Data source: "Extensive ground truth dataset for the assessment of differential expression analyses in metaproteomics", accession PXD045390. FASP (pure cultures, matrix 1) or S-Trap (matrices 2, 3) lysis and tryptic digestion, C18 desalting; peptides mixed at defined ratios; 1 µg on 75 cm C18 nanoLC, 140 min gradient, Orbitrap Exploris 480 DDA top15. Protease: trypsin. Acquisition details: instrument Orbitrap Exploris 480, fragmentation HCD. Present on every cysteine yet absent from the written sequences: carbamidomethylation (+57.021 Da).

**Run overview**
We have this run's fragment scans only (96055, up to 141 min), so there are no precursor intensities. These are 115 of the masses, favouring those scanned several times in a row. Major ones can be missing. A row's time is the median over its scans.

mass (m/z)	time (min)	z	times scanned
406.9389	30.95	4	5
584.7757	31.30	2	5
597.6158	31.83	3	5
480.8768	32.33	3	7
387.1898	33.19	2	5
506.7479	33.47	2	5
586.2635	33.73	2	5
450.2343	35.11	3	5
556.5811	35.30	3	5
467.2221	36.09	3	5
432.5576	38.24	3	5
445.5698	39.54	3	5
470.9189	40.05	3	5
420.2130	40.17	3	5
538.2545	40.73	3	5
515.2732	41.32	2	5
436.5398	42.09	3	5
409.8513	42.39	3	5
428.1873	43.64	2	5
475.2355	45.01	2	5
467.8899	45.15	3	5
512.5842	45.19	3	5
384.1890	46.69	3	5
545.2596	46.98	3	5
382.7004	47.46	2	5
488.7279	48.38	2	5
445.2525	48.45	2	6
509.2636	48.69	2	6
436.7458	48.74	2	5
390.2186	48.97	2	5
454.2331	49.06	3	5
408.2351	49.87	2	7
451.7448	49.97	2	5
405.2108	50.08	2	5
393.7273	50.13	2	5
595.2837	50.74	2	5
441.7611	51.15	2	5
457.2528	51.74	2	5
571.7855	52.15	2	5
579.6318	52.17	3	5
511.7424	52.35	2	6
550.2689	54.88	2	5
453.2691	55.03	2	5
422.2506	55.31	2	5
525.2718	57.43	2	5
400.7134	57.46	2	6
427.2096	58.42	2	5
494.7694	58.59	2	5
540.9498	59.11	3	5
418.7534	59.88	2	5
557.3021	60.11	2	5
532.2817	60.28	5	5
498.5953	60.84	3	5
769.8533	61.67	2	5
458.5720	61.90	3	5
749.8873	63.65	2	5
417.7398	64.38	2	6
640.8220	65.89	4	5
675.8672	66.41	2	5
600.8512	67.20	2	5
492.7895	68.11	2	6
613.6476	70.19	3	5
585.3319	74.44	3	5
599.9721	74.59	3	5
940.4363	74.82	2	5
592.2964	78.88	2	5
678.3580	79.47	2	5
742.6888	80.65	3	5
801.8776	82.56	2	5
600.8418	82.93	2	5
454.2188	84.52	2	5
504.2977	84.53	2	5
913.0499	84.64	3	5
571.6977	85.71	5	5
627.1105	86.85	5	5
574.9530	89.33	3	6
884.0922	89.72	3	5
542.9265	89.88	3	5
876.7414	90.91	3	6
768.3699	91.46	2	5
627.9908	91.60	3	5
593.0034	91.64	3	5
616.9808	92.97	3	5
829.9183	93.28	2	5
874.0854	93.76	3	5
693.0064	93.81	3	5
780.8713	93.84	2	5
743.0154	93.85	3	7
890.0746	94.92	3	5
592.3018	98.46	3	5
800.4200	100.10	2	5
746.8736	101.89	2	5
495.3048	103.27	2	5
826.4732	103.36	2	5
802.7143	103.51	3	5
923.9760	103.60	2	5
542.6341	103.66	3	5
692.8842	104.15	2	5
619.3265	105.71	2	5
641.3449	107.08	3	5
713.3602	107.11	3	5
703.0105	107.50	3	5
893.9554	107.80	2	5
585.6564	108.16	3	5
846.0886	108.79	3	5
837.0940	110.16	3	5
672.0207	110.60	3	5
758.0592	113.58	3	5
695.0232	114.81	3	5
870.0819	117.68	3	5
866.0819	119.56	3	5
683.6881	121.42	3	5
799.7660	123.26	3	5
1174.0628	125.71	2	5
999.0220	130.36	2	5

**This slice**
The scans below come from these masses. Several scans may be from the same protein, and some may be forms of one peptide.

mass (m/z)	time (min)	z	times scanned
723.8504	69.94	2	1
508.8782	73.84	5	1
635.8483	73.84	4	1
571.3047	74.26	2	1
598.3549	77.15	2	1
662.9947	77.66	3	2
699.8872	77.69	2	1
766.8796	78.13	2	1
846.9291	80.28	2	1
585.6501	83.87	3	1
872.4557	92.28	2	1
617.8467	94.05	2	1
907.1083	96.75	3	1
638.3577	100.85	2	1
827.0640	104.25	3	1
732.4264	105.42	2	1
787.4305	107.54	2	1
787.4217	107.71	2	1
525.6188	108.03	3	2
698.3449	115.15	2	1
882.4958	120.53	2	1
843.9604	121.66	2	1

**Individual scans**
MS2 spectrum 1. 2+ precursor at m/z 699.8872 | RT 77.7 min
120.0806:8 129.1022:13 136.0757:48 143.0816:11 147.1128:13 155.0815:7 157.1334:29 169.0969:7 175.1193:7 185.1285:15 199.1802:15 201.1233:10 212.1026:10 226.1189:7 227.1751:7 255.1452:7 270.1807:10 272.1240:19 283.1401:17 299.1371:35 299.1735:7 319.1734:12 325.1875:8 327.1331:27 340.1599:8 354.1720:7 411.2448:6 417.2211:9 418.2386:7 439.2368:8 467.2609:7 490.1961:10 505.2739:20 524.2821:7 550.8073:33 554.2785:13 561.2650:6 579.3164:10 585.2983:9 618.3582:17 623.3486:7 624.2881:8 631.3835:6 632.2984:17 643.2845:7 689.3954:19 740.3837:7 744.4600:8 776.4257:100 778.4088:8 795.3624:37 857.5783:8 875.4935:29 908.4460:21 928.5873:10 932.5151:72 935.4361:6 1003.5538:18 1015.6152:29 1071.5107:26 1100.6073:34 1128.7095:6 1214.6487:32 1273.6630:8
Interpreted peaks:
155.0815  GP internal
157.1334  a2
169.0969  PA internal
175.1193  y1
185.1285  b2
201.1233  LS internal
212.1026  GGP internal
226.1189  GPA internal
283.1401  GGPA internal
299.1735  b4
319.1734  y3
325.1875  LGGP internal
418.2386  y4
467.2609  b6
505.2739  y5
524.2821  b7
550.8073  y12^2
579.3164  y13^2
618.3582  y6
623.3486  b8
689.3954  y7
776.4257  y8
875.4935  y9
932.5151  y10
1003.5538  y11
1100.6073  y12
1214.6487  y14
Peptide matches:
  ALGGPAGVSALSVSGR - 0.80
  ALGGPAGVSAISVSGR - 0.15
Protein: Aspartate aminotransferase (pRL90254, Q1M8V6, Rhizobium johnstonii)
Likely interfering peptide: YYYLYAEDAAR, 2+, precursor 699.32. Ions: b2 327.1331, b3 490.1961, y5 561.2650, y6 632.2984, y7 795.3624, y8 908.4460, y9 1071.5107

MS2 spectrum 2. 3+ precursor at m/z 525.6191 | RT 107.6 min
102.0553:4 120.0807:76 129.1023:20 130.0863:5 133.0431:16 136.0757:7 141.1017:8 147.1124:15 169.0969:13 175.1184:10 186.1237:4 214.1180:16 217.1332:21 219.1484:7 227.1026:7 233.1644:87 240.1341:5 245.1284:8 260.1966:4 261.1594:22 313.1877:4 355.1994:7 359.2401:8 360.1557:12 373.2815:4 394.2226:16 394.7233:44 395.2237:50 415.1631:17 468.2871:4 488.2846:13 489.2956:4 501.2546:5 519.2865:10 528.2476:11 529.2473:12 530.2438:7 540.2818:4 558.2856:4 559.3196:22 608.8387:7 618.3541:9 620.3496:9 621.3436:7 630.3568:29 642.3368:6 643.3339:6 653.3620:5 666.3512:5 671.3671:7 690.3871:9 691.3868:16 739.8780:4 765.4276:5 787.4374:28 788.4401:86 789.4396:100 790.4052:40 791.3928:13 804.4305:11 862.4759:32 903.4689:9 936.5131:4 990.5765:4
Interpreted peaks:
102.0553  immonium E
133.0431  immonium C(cam)
175.1184  y1
186.1237  a2
214.1180  b2
313.1877  b3
359.2401  y3
488.2846  y4
540.2818  b6-18
558.2856  b6
559.3196  y5
630.3568  y6
653.3620  b7-18
671.3671  b7
903.4689  y8
Peptide matches:
  VNVTGSILCAAEAIR as its M+1 isotope - 0.90
Protein: 3-oxoacyl-[acyl-carrier-protein] reductase (RL4430, Q1MAW9, Rhizobium johnstonii)

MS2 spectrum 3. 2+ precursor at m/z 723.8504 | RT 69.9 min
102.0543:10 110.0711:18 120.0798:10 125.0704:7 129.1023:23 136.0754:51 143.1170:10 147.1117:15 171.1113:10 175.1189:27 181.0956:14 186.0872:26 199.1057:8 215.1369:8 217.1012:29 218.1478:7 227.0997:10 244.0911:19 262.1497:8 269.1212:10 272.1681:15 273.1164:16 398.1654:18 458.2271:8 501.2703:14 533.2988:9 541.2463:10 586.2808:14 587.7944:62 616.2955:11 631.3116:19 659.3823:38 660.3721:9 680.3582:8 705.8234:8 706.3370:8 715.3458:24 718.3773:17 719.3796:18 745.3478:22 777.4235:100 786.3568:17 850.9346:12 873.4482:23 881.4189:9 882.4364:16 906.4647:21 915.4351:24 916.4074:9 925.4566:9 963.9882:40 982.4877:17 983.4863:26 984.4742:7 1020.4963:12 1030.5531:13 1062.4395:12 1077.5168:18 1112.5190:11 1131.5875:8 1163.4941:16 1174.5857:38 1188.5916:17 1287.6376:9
Interpreted peaks:
102.0543  immonium E
120.0798  immonium F
175.1189  y1
186.0872  b2
262.1497  y2
269.1212  PGN internal
273.1164  b3
398.1654  PGNE internal
533.2988  y5
587.7944  y11^2
631.3116  y12^2
715.3458  precursor-17^2
777.4235  y7
906.4647  y8
1020.4963  y9
1077.5168  y10
1174.5857  y11
Peptide matches:
  ANSPGNEPFSALSR - 0.99
Protein: Pyrroline-5-carboxylate reductase (proC2, Q1M442, Rhizobium johnstonii)

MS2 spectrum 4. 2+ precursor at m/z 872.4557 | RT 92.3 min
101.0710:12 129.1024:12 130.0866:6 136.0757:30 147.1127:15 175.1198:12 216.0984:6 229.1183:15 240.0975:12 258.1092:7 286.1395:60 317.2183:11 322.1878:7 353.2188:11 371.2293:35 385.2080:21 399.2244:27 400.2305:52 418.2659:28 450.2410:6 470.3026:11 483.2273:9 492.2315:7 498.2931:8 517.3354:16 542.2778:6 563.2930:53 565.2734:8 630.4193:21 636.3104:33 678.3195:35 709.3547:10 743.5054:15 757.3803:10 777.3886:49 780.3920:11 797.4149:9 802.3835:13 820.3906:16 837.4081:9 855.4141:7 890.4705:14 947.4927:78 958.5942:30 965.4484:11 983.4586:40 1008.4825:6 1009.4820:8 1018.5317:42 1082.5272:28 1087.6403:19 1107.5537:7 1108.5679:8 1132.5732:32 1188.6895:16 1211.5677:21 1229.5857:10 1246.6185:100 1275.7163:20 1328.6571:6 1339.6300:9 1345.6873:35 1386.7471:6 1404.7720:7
Interpreted peaks:
101.0710  immonium Q
136.0757  immonium Y
175.1198  y1
229.1183  b2
286.1395  b3
371.2293  a4
385.2080  DGLV internal
399.2244  b4
400.2305  y3
498.2931  b5
563.2930  y4
678.3195  y5
709.3547  b7-17
777.3886  y6
780.3920  b8-17
797.4149  b8
837.4081  b9-17
890.4705  y7
947.4927  y8
1018.5317  y9
1132.5732  y10
1229.5857  y11-17
1246.6185  y11
1328.6571  y12-17
1345.6873  y12
Peptide matches:
  LDGLVNNAGIVDYPQR - 0.99
Protein: 3-oxoacyl-[acyl-carrier-protein] reductase (RL4430, Q1MAW9, Rhizobium johnstonii)
Likely interfering peptide: AIHQDAPSYVEQSTESQILVTGIK, 3+, precursor 872.12. Ions: y1 147.1127, y3 317.2183, b3 322.1878, y4 418.2659, y5 517.3354, b5 565.2734, y6 630.4193, b6 636.3104, y7 743.5054, b8 820.3906, y9 958.5942, b9 983.4586, b10 1082.5272, y10 1087.6403, y11 1188.6895, b11 1211.5677, y12 1275.7163, b12 1339.6300

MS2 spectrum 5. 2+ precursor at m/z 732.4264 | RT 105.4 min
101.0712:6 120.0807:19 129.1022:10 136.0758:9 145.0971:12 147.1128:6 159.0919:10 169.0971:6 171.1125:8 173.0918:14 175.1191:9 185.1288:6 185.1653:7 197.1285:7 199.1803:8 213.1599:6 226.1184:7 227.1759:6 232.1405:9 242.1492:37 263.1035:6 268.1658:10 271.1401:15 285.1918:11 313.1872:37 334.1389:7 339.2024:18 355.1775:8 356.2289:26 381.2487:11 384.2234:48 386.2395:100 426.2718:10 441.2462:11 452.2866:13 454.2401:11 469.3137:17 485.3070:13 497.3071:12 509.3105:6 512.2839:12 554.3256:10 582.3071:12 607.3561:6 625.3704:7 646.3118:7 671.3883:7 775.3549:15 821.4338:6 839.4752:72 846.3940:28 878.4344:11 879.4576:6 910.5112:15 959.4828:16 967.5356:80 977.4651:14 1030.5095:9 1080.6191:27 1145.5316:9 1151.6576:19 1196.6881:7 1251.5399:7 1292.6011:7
Interpreted peaks:
101.0712  a2
129.1022  y1-18
147.1128  y1
159.0919  immonium W
169.0971  AP internal
171.1125  GL internal
185.1288  LA internal
197.1285  VP internal
226.1184  GAP internal
242.1492  b3
268.1658  VPA internal
285.1918  a4
313.1872  b4
339.2024  LGAP internal
355.1775  PAW internal
356.2289  a5
384.2234  b5
386.2395  y4
469.3137  a6
485.3070  y5
497.3071  b6
554.3256  b7
607.3561  b8-18
625.3704  b8
671.3883  y6
839.4752  y8
910.5112  y9
967.5356  y10
1080.6191  y11
1151.6576  y12
Peptide matches:
  AGLAALGAPAWVPAAK - 0.99
Protein: Aspartate aminotransferase (pRL90254, Q1M8V6, Rhizobium johnstonii)
Likely interfering peptide: TAFDALAEEIGDGR, 2+, precursor 732.85. Ions: b2 173.0918, y1 175.1191, y2 232.1405, y6 646.3118, y7 775.3549, y8 846.3940, y9 959.4828, y10 1030.5095

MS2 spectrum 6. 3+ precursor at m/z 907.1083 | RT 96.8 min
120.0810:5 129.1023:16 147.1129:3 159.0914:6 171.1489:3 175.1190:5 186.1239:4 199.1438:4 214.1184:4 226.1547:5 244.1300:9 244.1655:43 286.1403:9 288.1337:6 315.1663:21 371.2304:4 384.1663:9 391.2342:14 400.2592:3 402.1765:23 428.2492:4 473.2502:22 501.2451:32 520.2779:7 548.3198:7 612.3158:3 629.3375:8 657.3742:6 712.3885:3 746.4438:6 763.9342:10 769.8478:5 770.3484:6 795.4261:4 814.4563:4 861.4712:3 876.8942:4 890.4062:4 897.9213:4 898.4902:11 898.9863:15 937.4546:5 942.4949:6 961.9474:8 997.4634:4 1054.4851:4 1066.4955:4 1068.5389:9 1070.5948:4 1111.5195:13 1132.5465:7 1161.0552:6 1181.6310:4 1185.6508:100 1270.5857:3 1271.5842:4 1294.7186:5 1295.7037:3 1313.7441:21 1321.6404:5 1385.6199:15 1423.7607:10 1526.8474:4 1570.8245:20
Interpreted peaks:
175.1190  y1
286.1403  b3
769.8478  y12^2
770.3484  y12^2 isotope
876.8942  y14^2
961.9474  y16^2
997.4634  y17^2
1054.4851  y18^2
1111.5195  y19^2
1161.0552  y20^2
1181.6310  b12
Peptide matches:
  LDGLVNNAGIVDYPQRVDEMSEER - 0.90
Protein: 3-oxoacyl-[acyl-carrier-protein] reductase (RL4430, Q1MAW9, Rhizobium johnstonii)
Likely interfering peptide: WTNVKPQVDLIEFPK, 2+, precursor 907.50. Ions: y1 147.1129, y2 244.1655, b2 288.1337, y3 391.2342, b3 402.1765, b4 501.2451, y4 520.2779, b5 629.3375, y6 746.4438, y7 861.4712, y10 1185.6508, b11 1294.7186, y11 1313.7441, b12 1423.7607, y13 1526.8474, b13 1570.8245

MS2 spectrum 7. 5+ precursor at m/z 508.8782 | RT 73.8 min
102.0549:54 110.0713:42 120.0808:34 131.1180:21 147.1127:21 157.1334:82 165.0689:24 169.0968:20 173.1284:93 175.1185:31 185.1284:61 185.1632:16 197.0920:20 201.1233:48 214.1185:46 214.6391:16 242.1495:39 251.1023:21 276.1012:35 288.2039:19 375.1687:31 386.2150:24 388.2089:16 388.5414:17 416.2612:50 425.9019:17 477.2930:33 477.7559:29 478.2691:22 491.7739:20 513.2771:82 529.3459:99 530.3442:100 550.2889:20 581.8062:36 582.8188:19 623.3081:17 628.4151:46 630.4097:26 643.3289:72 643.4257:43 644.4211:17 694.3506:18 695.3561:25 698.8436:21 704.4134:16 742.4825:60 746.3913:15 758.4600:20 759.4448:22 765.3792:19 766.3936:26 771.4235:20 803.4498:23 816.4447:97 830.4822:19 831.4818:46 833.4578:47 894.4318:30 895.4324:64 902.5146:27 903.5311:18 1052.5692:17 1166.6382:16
Interpreted peaks:
102.0549  immonium E
110.0713  immonium H
175.1185  y1
197.0920  b2-17
214.1185  b2
214.6391  y3^2
388.2089  y11^3
388.5414  y11^3 isotope
425.9019  y12^3
477.7559  y9^2
513.2771  y10^2
581.8062  y11^2
746.3913  y14^2
903.5311  b9-17
Peptide matches:
  VNAIRPGVIETDLHASGGLPDRPR - 0.90
Protein: 3-oxoacyl-[acyl-carrier-protein] reductase (RL4430, Q1MAW9, Rhizobium johnstonii)
Likely interfering peptide: VHQLTDAEVLQIR, 3+, precursor 507.95. Ions: y2 288.2039, y3 416.2612, y4 529.3459, y5 628.4151, b6 694.3506, b8 894.4318

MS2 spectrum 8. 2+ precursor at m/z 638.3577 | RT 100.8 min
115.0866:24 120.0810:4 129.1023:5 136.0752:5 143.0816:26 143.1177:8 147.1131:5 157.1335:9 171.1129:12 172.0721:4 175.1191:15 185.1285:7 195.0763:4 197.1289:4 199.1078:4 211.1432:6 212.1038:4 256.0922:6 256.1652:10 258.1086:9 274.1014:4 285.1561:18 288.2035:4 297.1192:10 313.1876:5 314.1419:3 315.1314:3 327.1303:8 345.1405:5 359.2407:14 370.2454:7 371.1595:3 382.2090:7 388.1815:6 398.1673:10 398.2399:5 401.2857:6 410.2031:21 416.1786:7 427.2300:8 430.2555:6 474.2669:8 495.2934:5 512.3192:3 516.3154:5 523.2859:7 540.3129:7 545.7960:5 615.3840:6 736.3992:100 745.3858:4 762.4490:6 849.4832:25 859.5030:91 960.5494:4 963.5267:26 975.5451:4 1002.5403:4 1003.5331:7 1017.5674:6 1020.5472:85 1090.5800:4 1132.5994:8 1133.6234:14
Interpreted peaks:
115.0866  a2
136.0752  immonium Y
143.0816  b2
143.1177  IG-28 internal
157.1335  AI-28 internal
171.1129  IG internal
172.0721  GN internal
175.1191  y1
185.1285  AI internal
256.1652  b3
285.1561  IGN internal
288.2035  y2
313.1876  b4
359.2407  y3
398.2399  IGNI internal
410.2031  b5-17
427.2300  b5
474.2669  y4
512.3192  a6
523.2859  b6-17
540.3129  b6
736.3992  y6
849.4832  y7
963.5267  y8
1002.5403  y9-18
1020.5472  y9
1133.6234  y10
Peptide matches:
  AAIGNIVYDALR - 0.99
Protein: Methyltransferase (RL0323, Q1MMI9, Rhizobium johnstonii)
Likely interfering peptide: AADGTPFVDIIR, 2+, precursor 637.84. Ions: b3 258.1086, b4 315.1314, y3 401.2857, b5 416.1786, y4 516.3154, y5 615.3840, y6 762.4490, y7 859.5030, y8 960.5494, y9 1017.5674, y10 1132.5994

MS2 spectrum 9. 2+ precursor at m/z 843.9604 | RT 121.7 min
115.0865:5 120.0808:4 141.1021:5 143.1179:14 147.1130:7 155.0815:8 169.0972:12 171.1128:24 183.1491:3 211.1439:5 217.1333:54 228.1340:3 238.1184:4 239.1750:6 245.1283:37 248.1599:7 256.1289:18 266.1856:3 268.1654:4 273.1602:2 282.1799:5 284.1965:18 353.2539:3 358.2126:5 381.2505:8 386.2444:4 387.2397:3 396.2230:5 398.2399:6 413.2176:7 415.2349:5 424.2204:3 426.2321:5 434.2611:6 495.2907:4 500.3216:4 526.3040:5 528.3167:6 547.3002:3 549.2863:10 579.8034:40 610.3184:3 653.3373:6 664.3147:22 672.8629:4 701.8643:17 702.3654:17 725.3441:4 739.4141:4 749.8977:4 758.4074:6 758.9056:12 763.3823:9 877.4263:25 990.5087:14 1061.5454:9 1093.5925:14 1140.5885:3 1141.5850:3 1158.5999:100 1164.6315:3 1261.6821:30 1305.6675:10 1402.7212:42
Interpreted peaks:
120.0808  immonium F
143.1179  a2
147.1130  y1
171.1128  b2
238.1184  PGT-18 internal
256.1289  PGT internal
268.1654  b3
282.1799  APL internal
398.2399  a5
424.2204  PGTPA internal
426.2321  b5
547.3002  y9^2
672.8629  y12-18^2
701.8643  y13-17^2
702.3654  y13-17^2 isotope
749.8977  y14-18^2
758.9056  y14^2
1093.5925  y9
1164.6315  y10
1261.6821  y11
1402.7212  y13-17
Peptide matches:
  GLPGTPAPLEFFALEK - 0.90
Protein: Aspartate aminotransferase (pRL90254, Q1M8V6, Rhizobium johnstonii)

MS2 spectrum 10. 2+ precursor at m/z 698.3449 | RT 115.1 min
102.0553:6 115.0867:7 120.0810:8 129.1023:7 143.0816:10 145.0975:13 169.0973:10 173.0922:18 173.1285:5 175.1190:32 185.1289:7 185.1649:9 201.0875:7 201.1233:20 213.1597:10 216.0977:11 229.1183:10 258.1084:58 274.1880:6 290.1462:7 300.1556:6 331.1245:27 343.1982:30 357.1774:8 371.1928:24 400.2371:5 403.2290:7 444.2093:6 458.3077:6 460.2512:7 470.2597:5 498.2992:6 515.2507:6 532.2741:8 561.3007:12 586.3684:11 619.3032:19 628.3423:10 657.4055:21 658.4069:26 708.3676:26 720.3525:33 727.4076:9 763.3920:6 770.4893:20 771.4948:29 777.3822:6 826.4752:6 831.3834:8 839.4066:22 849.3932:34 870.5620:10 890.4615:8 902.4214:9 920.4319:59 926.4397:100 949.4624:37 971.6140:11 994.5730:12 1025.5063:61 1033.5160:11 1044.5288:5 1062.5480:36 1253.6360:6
Interpreted peaks:
115.0867  a2
120.0810  immonium F
143.0816  b2
175.1190  y1
258.1084  b3
290.1462  y2
300.1556  ADI internal
343.1982  a4
371.1928  b4
460.2512  y4
470.2597  b5
561.3007  y5
708.3676  y6
839.4066  y7
926.4397  y8
1025.5063  y9
Peptide matches:
  AADIVSMFTAVDR - 0.90
Protein: 3-oxoacyl-[acyl-carrier-protein] reductase (RL4430, Q1MAW9, Rhizobium johnstonii)
Likely interfering peptide: TATFDKVADIIAETSEIDR, 3+, precursor 699.02. Ions: b2 173.0922, y3 403.2290, y4 532.2741, y5 619.3032, y6 720.3525, y7 849.3932, y8 920.4319, b9 949.4624, y9 1033.5160, b10 1062.5480

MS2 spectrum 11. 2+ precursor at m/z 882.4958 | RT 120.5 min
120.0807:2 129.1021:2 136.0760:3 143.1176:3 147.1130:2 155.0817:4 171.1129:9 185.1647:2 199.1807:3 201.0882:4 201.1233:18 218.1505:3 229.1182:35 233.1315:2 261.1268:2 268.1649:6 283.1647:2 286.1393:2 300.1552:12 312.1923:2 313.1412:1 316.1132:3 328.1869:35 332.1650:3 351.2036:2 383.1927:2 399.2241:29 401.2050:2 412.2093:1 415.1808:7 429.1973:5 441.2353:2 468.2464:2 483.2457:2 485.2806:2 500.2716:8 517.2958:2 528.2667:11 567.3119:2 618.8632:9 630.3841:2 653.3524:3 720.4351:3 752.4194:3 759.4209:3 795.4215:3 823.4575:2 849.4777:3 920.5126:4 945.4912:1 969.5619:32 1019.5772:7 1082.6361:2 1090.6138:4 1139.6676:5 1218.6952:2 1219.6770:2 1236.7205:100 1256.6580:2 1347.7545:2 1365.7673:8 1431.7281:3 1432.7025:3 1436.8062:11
Interpreted peaks:
129.1021  y1-18
143.1176  VA-28 internal
147.1130  y1
155.0817  PG internal
171.1129  VA internal
201.0882  AE internal
201.1233  a2
218.1505  y2
229.1182  b2
268.1649  PGL internal
300.1552  VAE internal
328.1869  b3
399.2241  b4
485.2806  y9^2
500.2716  y5-17
517.2958  y5
528.2667  b5
618.8632  y12^2
630.3841  y6
653.3524  PIEIEA internal
759.4209  y7
795.4215  b8
969.5619  y9
1082.6361  y10
1139.6676  y11
1236.7205  y12
1347.7545  y13-18
1365.7673  y13
1436.8062  y14
Peptide matches:
  DIVAEPGLPIEIEAVAK - 0.99
Protein: Aspartate aminotransferase (pRL90254, Q1M8V6, Rhizobium johnstonii)

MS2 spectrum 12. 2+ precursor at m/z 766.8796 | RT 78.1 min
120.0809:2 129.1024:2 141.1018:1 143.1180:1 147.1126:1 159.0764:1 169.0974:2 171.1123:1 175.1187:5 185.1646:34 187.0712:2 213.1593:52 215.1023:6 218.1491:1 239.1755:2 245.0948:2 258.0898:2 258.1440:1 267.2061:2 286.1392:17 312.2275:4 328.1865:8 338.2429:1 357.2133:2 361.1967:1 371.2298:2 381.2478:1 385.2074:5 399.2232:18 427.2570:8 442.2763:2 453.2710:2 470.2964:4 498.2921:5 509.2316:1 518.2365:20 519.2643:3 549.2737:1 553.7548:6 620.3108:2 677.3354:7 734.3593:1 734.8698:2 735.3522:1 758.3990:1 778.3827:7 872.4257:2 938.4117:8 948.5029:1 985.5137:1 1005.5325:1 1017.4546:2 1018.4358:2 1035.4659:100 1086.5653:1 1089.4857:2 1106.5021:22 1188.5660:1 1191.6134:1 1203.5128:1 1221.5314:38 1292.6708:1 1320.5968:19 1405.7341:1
Interpreted peaks:
141.1018  AP-28 internal
159.0764  TG internal
169.0974  AP internal
175.1187  y1
185.1646  a2
187.0712  DA internal
213.1593  b2
215.1023  VD internal
258.0898  PC internal
286.1392  VDA internal
312.2275  b3
328.1865  LVD internal
361.1967  y2
399.2232  LVDA internal
427.2570  b4
470.2964  a5
498.2921  b5
509.2316  y9-18^2
518.2365  y9^2
519.2643  y4
553.7548  y10^2
620.3108  y5
677.3354  y6
778.3827  y7
938.4117  y8
1017.4546  y9-18
1018.4358  y9-17
1035.4659  y9
1089.4857  y10-17
1106.5021  y10
1203.5128  y11-18
1221.5314  y11
1320.5968  y12
Peptide matches:
  VLVDAPCTGTGTWR - 0.99
Protein: Methyltransferase (RL0323, Q1MMI9, Rhizobium johnstonii)

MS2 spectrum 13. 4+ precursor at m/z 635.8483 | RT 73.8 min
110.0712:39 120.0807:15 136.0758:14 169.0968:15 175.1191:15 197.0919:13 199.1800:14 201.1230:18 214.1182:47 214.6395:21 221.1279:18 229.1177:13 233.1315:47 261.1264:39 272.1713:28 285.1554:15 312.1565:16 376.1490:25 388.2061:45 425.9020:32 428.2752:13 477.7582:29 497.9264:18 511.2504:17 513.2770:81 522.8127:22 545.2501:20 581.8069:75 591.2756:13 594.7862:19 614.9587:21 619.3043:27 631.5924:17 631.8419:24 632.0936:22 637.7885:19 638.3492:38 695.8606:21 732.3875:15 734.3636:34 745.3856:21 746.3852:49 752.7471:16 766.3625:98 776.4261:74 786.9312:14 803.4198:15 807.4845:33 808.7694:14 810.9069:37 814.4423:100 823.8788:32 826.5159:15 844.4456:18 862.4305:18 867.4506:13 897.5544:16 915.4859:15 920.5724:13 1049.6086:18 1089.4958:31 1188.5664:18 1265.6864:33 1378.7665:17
The same neutral mass as scan 7, at another charge and at about the same time. Recurring here: scan 7's y1, y3^2, y9^2, y10^2, y11^2, y11^3, y12^3 and y14^2.
Interpreted peaks:
110.0712  immonium H
175.1191  y1
197.0919  b2-17
201.1230  DL-28 internal
214.1182  b2
214.6395  y3^2
229.1177  DL internal
272.1713  y2
285.1554  b3
388.2061  y11^3
425.9020  y12^3
428.2752  y3
477.7582  y9^2
497.9264  y14^3
513.2770  y10^2
581.8069  y11^2
631.5924  precursor-17^4
631.8419  precursor-17^4 isotope
632.0936  precursor-17^4 2nd isotope
638.3492  y12^2
695.8606  y13^2
746.3852  y14^2
752.7471  y21^3
776.4261  y22^3
807.4845  b8
810.9069  y15^2
814.4423  y23^3
867.4506  y16^2
920.5724  b9
1049.6086  b10
1265.6864  b12
1378.7665  b13
Peptide matches:
  VNAIRPGVIETDLHASGGLPDRPR - 0.99
Protein: 3-oxoacyl-[acyl-carrier-protein] reductase (RL4430, Q1MAW9, Rhizobium johnstonii)

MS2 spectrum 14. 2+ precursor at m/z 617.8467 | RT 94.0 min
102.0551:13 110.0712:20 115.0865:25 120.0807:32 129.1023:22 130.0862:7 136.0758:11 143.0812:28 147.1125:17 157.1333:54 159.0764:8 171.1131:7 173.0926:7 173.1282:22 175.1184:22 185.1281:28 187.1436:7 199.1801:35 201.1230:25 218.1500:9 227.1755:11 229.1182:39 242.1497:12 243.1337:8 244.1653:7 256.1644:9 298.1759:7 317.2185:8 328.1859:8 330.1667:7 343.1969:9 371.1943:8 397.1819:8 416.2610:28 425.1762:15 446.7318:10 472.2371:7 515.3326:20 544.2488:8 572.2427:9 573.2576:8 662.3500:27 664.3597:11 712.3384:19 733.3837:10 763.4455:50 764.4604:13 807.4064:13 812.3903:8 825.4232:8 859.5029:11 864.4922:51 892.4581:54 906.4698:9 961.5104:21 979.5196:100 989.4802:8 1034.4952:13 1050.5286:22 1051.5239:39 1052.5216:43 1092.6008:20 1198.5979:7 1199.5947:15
Interpreted peaks:
115.0865  a2
120.0807  immonium F
143.0812  b2
175.1184  y1
256.1644  b3
330.1667  IDT internal
371.1943  b4
416.2610  y4
472.2371  b5
515.3326  y5
763.4455  y7
864.4922  y8
961.5104  y9-18
979.5196  y9
1092.6008  y10
Peptide matches:
  AAIDTFTVGLAR - 0.99
Protein: 3-oxoacyl-[acyl-carrier-protein] reductase (RL4430, Q1MAW9, Rhizobium johnstonii)
Likely interfering peptide: ALGTPMFADAIK, 2+, precursor 617.83. Ions: y1 147.1125, b2 185.1281, b3 242.1497, b4 343.1969, y8 892.4581, y10 1050.5286

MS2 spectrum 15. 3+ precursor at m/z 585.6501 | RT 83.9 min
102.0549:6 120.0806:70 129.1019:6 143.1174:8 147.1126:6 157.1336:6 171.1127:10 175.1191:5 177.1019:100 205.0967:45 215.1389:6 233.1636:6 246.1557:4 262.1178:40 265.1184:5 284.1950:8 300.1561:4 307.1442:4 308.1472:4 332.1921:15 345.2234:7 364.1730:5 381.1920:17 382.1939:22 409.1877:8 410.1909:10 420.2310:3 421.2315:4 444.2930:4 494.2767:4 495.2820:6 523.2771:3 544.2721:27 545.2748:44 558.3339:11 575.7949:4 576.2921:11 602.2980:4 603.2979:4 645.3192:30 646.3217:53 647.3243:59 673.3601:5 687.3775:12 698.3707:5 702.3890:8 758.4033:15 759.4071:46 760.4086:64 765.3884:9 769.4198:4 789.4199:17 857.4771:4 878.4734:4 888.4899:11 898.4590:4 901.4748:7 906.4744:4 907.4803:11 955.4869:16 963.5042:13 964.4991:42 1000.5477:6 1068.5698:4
Interpreted peaks:
102.0549  immonium E
157.1336  a2
175.1191  y1
246.1557  y2
300.1561  b3
345.2234  y3
444.2930  y4
558.3339  y5
647.3243  b12-18^2
687.3775  y6
769.4198  b7
857.4771  y8
898.4590  b8
955.4869  b9
1068.5698  b10
Peptide matches:
  ALDRIEAEGLENVVAR - 0.90
Protein: Aspartate aminotransferase (pRL90254, Q1M8V6, Rhizobium johnstonii)
Likely interfering peptide: GLIVSGVLSGNR, 2+, precursor 586.34. Ions: b2 171.1127, b3 284.1950, y7 702.3890, y8 789.4199, y9 888.4899

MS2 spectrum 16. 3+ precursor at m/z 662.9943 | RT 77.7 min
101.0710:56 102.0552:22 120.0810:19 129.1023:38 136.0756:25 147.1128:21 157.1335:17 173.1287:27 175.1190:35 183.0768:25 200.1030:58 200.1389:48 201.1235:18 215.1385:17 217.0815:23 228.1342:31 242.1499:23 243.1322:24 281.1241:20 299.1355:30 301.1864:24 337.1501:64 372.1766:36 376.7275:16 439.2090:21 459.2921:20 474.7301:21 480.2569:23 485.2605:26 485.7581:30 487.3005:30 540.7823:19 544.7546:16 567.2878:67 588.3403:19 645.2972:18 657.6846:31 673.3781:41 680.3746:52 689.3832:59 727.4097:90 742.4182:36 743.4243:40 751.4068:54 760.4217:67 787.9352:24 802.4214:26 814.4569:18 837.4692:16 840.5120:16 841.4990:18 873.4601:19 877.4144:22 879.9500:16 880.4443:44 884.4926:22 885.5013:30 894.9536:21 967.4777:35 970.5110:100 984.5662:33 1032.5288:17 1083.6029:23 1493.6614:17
Interpreted peaks:
101.0710  a1
102.0552  immonium E
136.0756  immonium Y
175.1190  y1
183.0768  b2-17
200.1030  b2
281.1241  b6-17^2
439.2090  b9^2
474.7301  b10^2
480.2569  y4
544.7546  b12-18^2
567.2878  y5
645.2972  b14-17^2
680.3746  y6
751.4068  y7
877.4144  b9
880.4443  y8
967.4777  y9
Peptide matches:
  QAGHPSDIAAASEAISAAYR as its M+1 isotope - 0.98
Protein: Aspartate aminotransferase (pRL90254, Q1M8V6, Rhizobium johnstonii)

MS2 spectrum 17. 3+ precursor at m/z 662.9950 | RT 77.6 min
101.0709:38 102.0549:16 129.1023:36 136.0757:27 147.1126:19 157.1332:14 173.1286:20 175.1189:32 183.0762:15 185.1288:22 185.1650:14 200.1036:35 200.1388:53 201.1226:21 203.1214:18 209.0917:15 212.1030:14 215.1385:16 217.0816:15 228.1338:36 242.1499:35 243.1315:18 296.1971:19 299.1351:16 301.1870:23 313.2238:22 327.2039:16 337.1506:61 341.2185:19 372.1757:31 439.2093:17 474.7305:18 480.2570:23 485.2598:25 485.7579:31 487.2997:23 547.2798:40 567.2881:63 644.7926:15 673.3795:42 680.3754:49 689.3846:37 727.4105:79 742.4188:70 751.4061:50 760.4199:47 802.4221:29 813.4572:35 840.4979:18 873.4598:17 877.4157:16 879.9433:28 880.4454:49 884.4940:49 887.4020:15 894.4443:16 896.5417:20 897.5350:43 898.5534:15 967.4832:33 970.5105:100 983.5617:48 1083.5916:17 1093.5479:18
Interpreted peaks:
101.0709  a1
102.0549  immonium E
136.0757  immonium Y
175.1189  y1
183.0762  b2-17
200.1036  b2
327.2039  IAAA internal
439.2093  b9^2
474.7305  b10^2
480.2570  y4
567.2881  y5
644.7926  b14-18^2
680.3754  y6
751.4061  y7
877.4157  b9
880.4454  y8
967.4832  y9
Peptide matches:
  QAGHPSDIAAASEAISAAYR as its M+1 isotope - 0.98
Protein: Aspartate aminotransferase (pRL90254, Q1M8V6, Rhizobium johnstonii)

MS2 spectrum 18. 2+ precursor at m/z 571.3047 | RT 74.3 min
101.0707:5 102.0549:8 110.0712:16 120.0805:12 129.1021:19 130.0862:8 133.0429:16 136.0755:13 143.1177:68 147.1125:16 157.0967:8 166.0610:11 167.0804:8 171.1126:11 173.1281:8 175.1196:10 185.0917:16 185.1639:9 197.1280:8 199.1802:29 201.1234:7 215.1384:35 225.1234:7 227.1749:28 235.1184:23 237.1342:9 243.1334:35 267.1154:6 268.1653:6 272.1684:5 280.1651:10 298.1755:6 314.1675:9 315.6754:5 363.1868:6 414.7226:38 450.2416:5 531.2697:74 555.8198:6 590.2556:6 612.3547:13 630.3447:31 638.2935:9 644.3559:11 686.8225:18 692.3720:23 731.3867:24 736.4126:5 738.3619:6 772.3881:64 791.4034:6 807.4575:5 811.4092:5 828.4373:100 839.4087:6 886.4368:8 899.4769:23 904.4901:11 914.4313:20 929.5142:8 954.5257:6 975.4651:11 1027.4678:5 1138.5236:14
Interpreted peaks:
101.0707  immonium Q
102.0549  a1
175.1196  y1
215.1384  a2
225.1234  b2-18
243.1334  b2
280.1651  PSI-18 internal
298.1755  PSI internal
314.1675  b3
414.7226  y7^2
450.2416  y8^2
531.2697  y4
644.3559  y5
731.3867  y6
811.4092  y7-17
828.4373  y7
899.4769  y8
Peptide matches:
  ELAPSIPMQR - 0.99
Protein: 3-oxoacyl-[acyl-carrier-protein] reductase (RL4430, Q1MAW9, Rhizobium johnstonii)

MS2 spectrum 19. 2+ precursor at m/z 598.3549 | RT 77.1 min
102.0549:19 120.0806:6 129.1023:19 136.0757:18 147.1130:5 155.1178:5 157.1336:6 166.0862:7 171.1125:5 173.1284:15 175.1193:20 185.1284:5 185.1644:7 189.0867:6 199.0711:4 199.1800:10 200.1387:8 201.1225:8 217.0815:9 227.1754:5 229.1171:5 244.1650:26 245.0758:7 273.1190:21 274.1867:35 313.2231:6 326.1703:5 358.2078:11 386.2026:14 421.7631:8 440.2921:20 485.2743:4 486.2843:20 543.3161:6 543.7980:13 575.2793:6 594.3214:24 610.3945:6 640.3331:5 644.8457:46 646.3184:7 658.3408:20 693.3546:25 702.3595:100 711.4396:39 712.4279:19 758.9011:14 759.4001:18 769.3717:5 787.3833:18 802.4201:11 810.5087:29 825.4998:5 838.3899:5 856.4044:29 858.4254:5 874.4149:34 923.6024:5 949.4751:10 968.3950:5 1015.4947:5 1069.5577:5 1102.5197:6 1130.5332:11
Interpreted peaks:
129.1023  y1-18
147.1130  y1
244.1650  y2
273.1190  b3
358.2078  a4
386.2026  b4
440.2921  y4
485.2743  b5
610.3945  y6
640.3331  b7-17
711.4396  y7
810.5087  y8
923.6024  y9
Peptide matches:
  ASNLVTAVPVPK - 0.99
Protein: Aspartate aminotransferase (pRL90254, Q1M8V6, Rhizobium johnstonii)
Likely interfering peptide: KLATEDESIDTTDEIGRLEVR, 4+, precursor 598.31. Ions: y1 175.1193, y2 274.1867, b3 313.2231, b5 543.3161, b6 658.3408, b7 787.3833, b8 874.4149, b10 1102.5197

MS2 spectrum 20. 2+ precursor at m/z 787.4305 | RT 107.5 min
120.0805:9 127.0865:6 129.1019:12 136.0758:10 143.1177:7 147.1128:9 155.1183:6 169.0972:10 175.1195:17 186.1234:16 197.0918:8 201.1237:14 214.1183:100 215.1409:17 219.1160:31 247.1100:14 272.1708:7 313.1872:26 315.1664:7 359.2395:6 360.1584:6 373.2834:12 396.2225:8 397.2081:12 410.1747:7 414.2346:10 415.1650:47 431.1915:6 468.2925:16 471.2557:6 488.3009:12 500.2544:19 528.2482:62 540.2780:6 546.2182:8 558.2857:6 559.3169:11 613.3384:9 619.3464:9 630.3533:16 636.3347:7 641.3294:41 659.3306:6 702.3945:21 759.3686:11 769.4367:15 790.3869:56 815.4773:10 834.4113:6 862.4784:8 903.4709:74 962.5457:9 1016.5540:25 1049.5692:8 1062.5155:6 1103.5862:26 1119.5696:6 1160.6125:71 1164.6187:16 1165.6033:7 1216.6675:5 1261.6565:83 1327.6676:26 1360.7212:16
Interpreted peaks:
175.1195  y1
186.1234  a2
197.0918  b2-17
201.1237  VT internal
214.1183  b2
313.1872  b3
315.1664  NVT internal
359.2395  y3
396.2225  b4-18
397.2081  b4-17
414.2346  b4
471.2557  b5
540.2780  b6-18
558.2857  b6
559.3169  y5
630.3533  y6
790.3869  y7
903.4709  y8
1016.5540  y9
1103.5862  y10
1160.6125  y11
1261.6565  y12
1360.7212  y13
Peptide matches:
  VNVTGSILCAAEAIR - 0.90
Protein: 3-oxoacyl-[acyl-carrier-protein] reductase (RL4430, Q1MAW9, Rhizobium johnstonii)

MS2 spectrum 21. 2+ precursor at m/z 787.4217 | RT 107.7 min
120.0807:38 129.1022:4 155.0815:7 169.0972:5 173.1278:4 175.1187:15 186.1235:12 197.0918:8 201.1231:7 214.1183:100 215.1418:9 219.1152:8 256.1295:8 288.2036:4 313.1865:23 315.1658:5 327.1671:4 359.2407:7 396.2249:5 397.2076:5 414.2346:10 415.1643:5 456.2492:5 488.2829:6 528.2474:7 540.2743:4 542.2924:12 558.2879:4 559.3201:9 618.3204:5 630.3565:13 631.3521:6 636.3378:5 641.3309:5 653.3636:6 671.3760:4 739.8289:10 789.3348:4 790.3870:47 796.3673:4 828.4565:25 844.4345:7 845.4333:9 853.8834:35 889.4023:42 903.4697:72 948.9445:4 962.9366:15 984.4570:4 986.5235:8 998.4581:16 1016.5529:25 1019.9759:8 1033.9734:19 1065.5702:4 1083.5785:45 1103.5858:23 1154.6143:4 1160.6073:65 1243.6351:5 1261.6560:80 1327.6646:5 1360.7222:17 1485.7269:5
The same precursor as scan 20 and at about the same time. Recurring here: that scan's y6, y7, y8, y9, y10, y11, y12 and y13.
Interpreted peaks:
173.1278  VT-28 internal
175.1187  y1
186.1235  a2
197.0918  b2-17
201.1231  VT internal
214.1183  b2
288.2036  y2
313.1865  b3
315.1658  NVT internal
359.2407  y3
396.2249  b4-18
397.2076  b4-17
414.2346  b4
488.2829  y4
540.2743  b6-18
542.2924  y5-17
558.2879  b6
559.3201  y5
630.3565  y6
653.3636  b7-18
671.3760  b7
790.3870  y7
903.4697  y8
1016.5529  y9
1103.5858  y10
1160.6073  y11
1243.6351  y12-18
1261.6560  y12
1360.7222  y13
Peptide matches:
  VNVTGSILCAAEAIR - 0.99
Protein: 3-oxoacyl-[acyl-carrier-protein] reductase (RL4430, Q1MAW9, Rhizobium johnstonii)
Likely interfering peptide: RDATTEDEDRFAAIDAFAAPGTPLNESLR, 4+, precursor 788.13. Ions: y5 618.3204, b7 789.3348, y7 828.4565, y9 986.5235, y10 1083.5785, y11 1154.6143

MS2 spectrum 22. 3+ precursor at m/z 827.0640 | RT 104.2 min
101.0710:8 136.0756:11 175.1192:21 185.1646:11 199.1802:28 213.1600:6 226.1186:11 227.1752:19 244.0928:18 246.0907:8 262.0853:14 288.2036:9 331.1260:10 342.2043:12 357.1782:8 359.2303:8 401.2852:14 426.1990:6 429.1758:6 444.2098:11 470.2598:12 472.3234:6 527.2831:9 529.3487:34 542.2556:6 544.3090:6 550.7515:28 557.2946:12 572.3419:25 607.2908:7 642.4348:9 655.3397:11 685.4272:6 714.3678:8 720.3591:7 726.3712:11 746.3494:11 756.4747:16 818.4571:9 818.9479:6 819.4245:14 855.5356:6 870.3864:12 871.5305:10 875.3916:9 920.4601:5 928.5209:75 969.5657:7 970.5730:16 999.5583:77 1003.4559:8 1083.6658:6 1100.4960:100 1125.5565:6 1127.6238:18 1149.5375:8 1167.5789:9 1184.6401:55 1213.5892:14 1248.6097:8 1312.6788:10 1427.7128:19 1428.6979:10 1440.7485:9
Interpreted peaks:
101.0710  immonium Q
136.0756  immonium Y
175.1192  y1
244.0928  GGE internal
331.1260  b4
357.1782  GGEL internal
426.1990  b5-18
444.2098  b5
550.7515  y9^2
557.2946  b6
607.2908  y10^2
720.3591  b7
746.3494  y6
819.4245  b8
875.3916  y7
920.4601  b9
1003.4559  y8
1100.4960  y9
1149.5375  b11-18
1213.5892  y10
1248.6097  b12-18
Peptide matches:
  SGGELIYVTCSVLPQENEEQAR - 0.99
Protein: Methyltransferase (RL0323, Q1MMI9, Rhizobium johnstonii)
Likely interfering peptide: LLDQGQAGDNIGALIR, 2+, precursor 827.45. Ions: b2 227.1752, y2 288.2036, b3 342.2043, y3 401.2852, b4 470.2598, y4 472.3234, b5 527.2831, y5 529.3487, y6 642.4348, b6 655.3397, y7 756.4747, y9 928.5209, y10 999.5583, b11 1125.5565, y11 1127.6238, y12 1184.6401

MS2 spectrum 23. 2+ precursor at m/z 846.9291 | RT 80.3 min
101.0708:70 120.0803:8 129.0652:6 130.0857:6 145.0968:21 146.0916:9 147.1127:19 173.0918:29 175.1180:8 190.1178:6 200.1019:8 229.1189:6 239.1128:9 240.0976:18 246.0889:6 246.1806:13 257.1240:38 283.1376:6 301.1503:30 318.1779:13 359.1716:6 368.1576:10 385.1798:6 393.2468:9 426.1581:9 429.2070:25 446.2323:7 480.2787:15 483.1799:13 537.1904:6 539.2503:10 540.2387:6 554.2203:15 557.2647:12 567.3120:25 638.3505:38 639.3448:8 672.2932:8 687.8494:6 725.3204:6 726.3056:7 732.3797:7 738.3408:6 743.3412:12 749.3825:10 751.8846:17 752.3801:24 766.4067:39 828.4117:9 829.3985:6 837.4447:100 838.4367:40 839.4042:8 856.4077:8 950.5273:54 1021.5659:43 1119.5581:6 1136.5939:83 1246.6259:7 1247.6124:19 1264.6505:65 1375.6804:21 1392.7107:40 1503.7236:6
Interpreted peaks:
101.0708  immonium Q
120.0803  immonium F
130.0857  y1-17
145.0968  a2
147.1127  y1
173.0918  b2
200.1019  AQ internal
246.1806  y2
257.1240  QQ internal
283.1376  b3-18
301.1503  b3
385.1798  QQQ internal
393.2468  y3
429.2070  b4
480.2787  y4
539.2503  b5-18
540.2387  b5-17
557.2647  b5
567.3120  y5
638.3505  y6
672.2932  b6
687.8494  y13-18^2
725.3204  b7-18
726.3056  b7-17
749.3825  y7-17
751.8846  y14-18^2
752.3801  y14-17^2
766.4067  y7
837.4447  y8
856.4077  b8
950.5273  y9
1021.5659  y10
1119.5581  y11-17
1136.5939  y11
1247.6124  y12-17
1264.6505  y12
1375.6804  y13-17
1392.7107  y13
Peptide matches:
  TAQQQDALAQASSFVK - 0.99
Protein: Methyltransferase (RL0323, Q1MMI9, Rhizobium johnstonii)

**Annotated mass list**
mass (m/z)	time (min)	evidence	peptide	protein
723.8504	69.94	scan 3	ANSPGNEPFSALSR	proC2
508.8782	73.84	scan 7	VNAIRPGVIETDLHASGGLPDRPR	3-oxoacyl-[acyl-carrier-protein] reductase (Q1MAW9)
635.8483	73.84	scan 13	VNAIRPGVIETDLHASGGLPDRPR	3-oxoacyl-[acyl-carrier-protein] reductase (Q1MAW9)
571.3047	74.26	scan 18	ELAPSIPMQR	3-oxoacyl-[acyl-carrier-protein] reductase (Q1MAW9)
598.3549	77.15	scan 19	ASNLVTAVPVPK	Aspartate aminotransferase (Q1M8V6)
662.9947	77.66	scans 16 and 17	QAGHPSDIAAASEAISAAYR as its M+1 isotope	Aspartate aminotransferase (Q1M8V6)
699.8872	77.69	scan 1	ALGGPAGVSALSVSGR (I or L uncertain)	Aspartate aminotransferase (Q1M8V6)
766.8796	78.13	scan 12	VLVDAPCTGTGTWR	Methyltransferase (Q1MMI9)
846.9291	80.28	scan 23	TAQQQDALAQASSFVK	Methyltransferase (Q1MMI9)
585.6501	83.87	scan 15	ALDRIEAEGLENVVAR	Aspartate aminotransferase (Q1M8V6)
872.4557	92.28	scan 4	LDGLVNNAGIVDYPQR	3-oxoacyl-[acyl-carrier-protein] reductase (Q1MAW9)
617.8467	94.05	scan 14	AAIDTFTVGLAR	3-oxoacyl-[acyl-carrier-protein] reductase (Q1MAW9)
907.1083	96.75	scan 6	LDGLVNNAGIVDYPQRVDEMSEER	3-oxoacyl-[acyl-carrier-protein] reductase (Q1MAW9)
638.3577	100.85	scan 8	AAIGNIVYDALR	Methyltransferase (Q1MMI9)
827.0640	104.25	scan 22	SGGELIYVTCSVLPQENEEQAR	Methyltransferase (Q1MMI9)
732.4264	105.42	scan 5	AGLAALGAPAWVPAAK	Aspartate aminotransferase (Q1M8V6)
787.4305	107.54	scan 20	VNVTGSILCAAEAIR	3-oxoacyl-[acyl-carrier-protein] reductase (Q1MAW9)
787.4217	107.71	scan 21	VNVTGSILCAAEAIR	3-oxoacyl-[acyl-carrier-protein] reductase (Q1MAW9)
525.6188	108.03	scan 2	VNVTGSILCAAEAIR as its M+1 isotope	3-oxoacyl-[acyl-carrier-protein] reductase (Q1MAW9)
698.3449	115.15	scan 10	AADIVSMFTAVDR	3-oxoacyl-[acyl-carrier-protein] reductase (Q1MAW9)
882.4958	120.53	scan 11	DIVAEPGLPIEIEAVAK	Aspartate aminotransferase (Q1M8V6)
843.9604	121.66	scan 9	GLPGTPAPLEFFALEK	Aspartate aminotransferase (Q1M8V6)

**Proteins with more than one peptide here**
- Scans 1, 5, 9, 11, 15, 16, 17 and 19: 7 peptides of Aspartate aminotransferase (pRL90254, Q1M8V6, Rhizobium johnstonii). These scans cover residues 93-109, 179-194, 225-256, 266-293 and 350-369 of its 370 residues.
- Scans 2, 4, 6, 7, 10, 13, 14, 18, 20 and 21: 7 peptides of 3-oxoacyl-[acyl-carrier-protein] reductase (RL4430, Q1MAW9, Rhizobium johnstonii). These scans cover residues 66-78, 83-106, 113-127, 164-175 and 184-217 of its 250 residues.
- Scans 8, 12, 22 and 23: 4 peptides of Methyltransferase (RL0323, Q1MMI9, Rhizobium johnstonii). These scans cover residues 44-55, 303-316 and 334-371 of its 429 residues.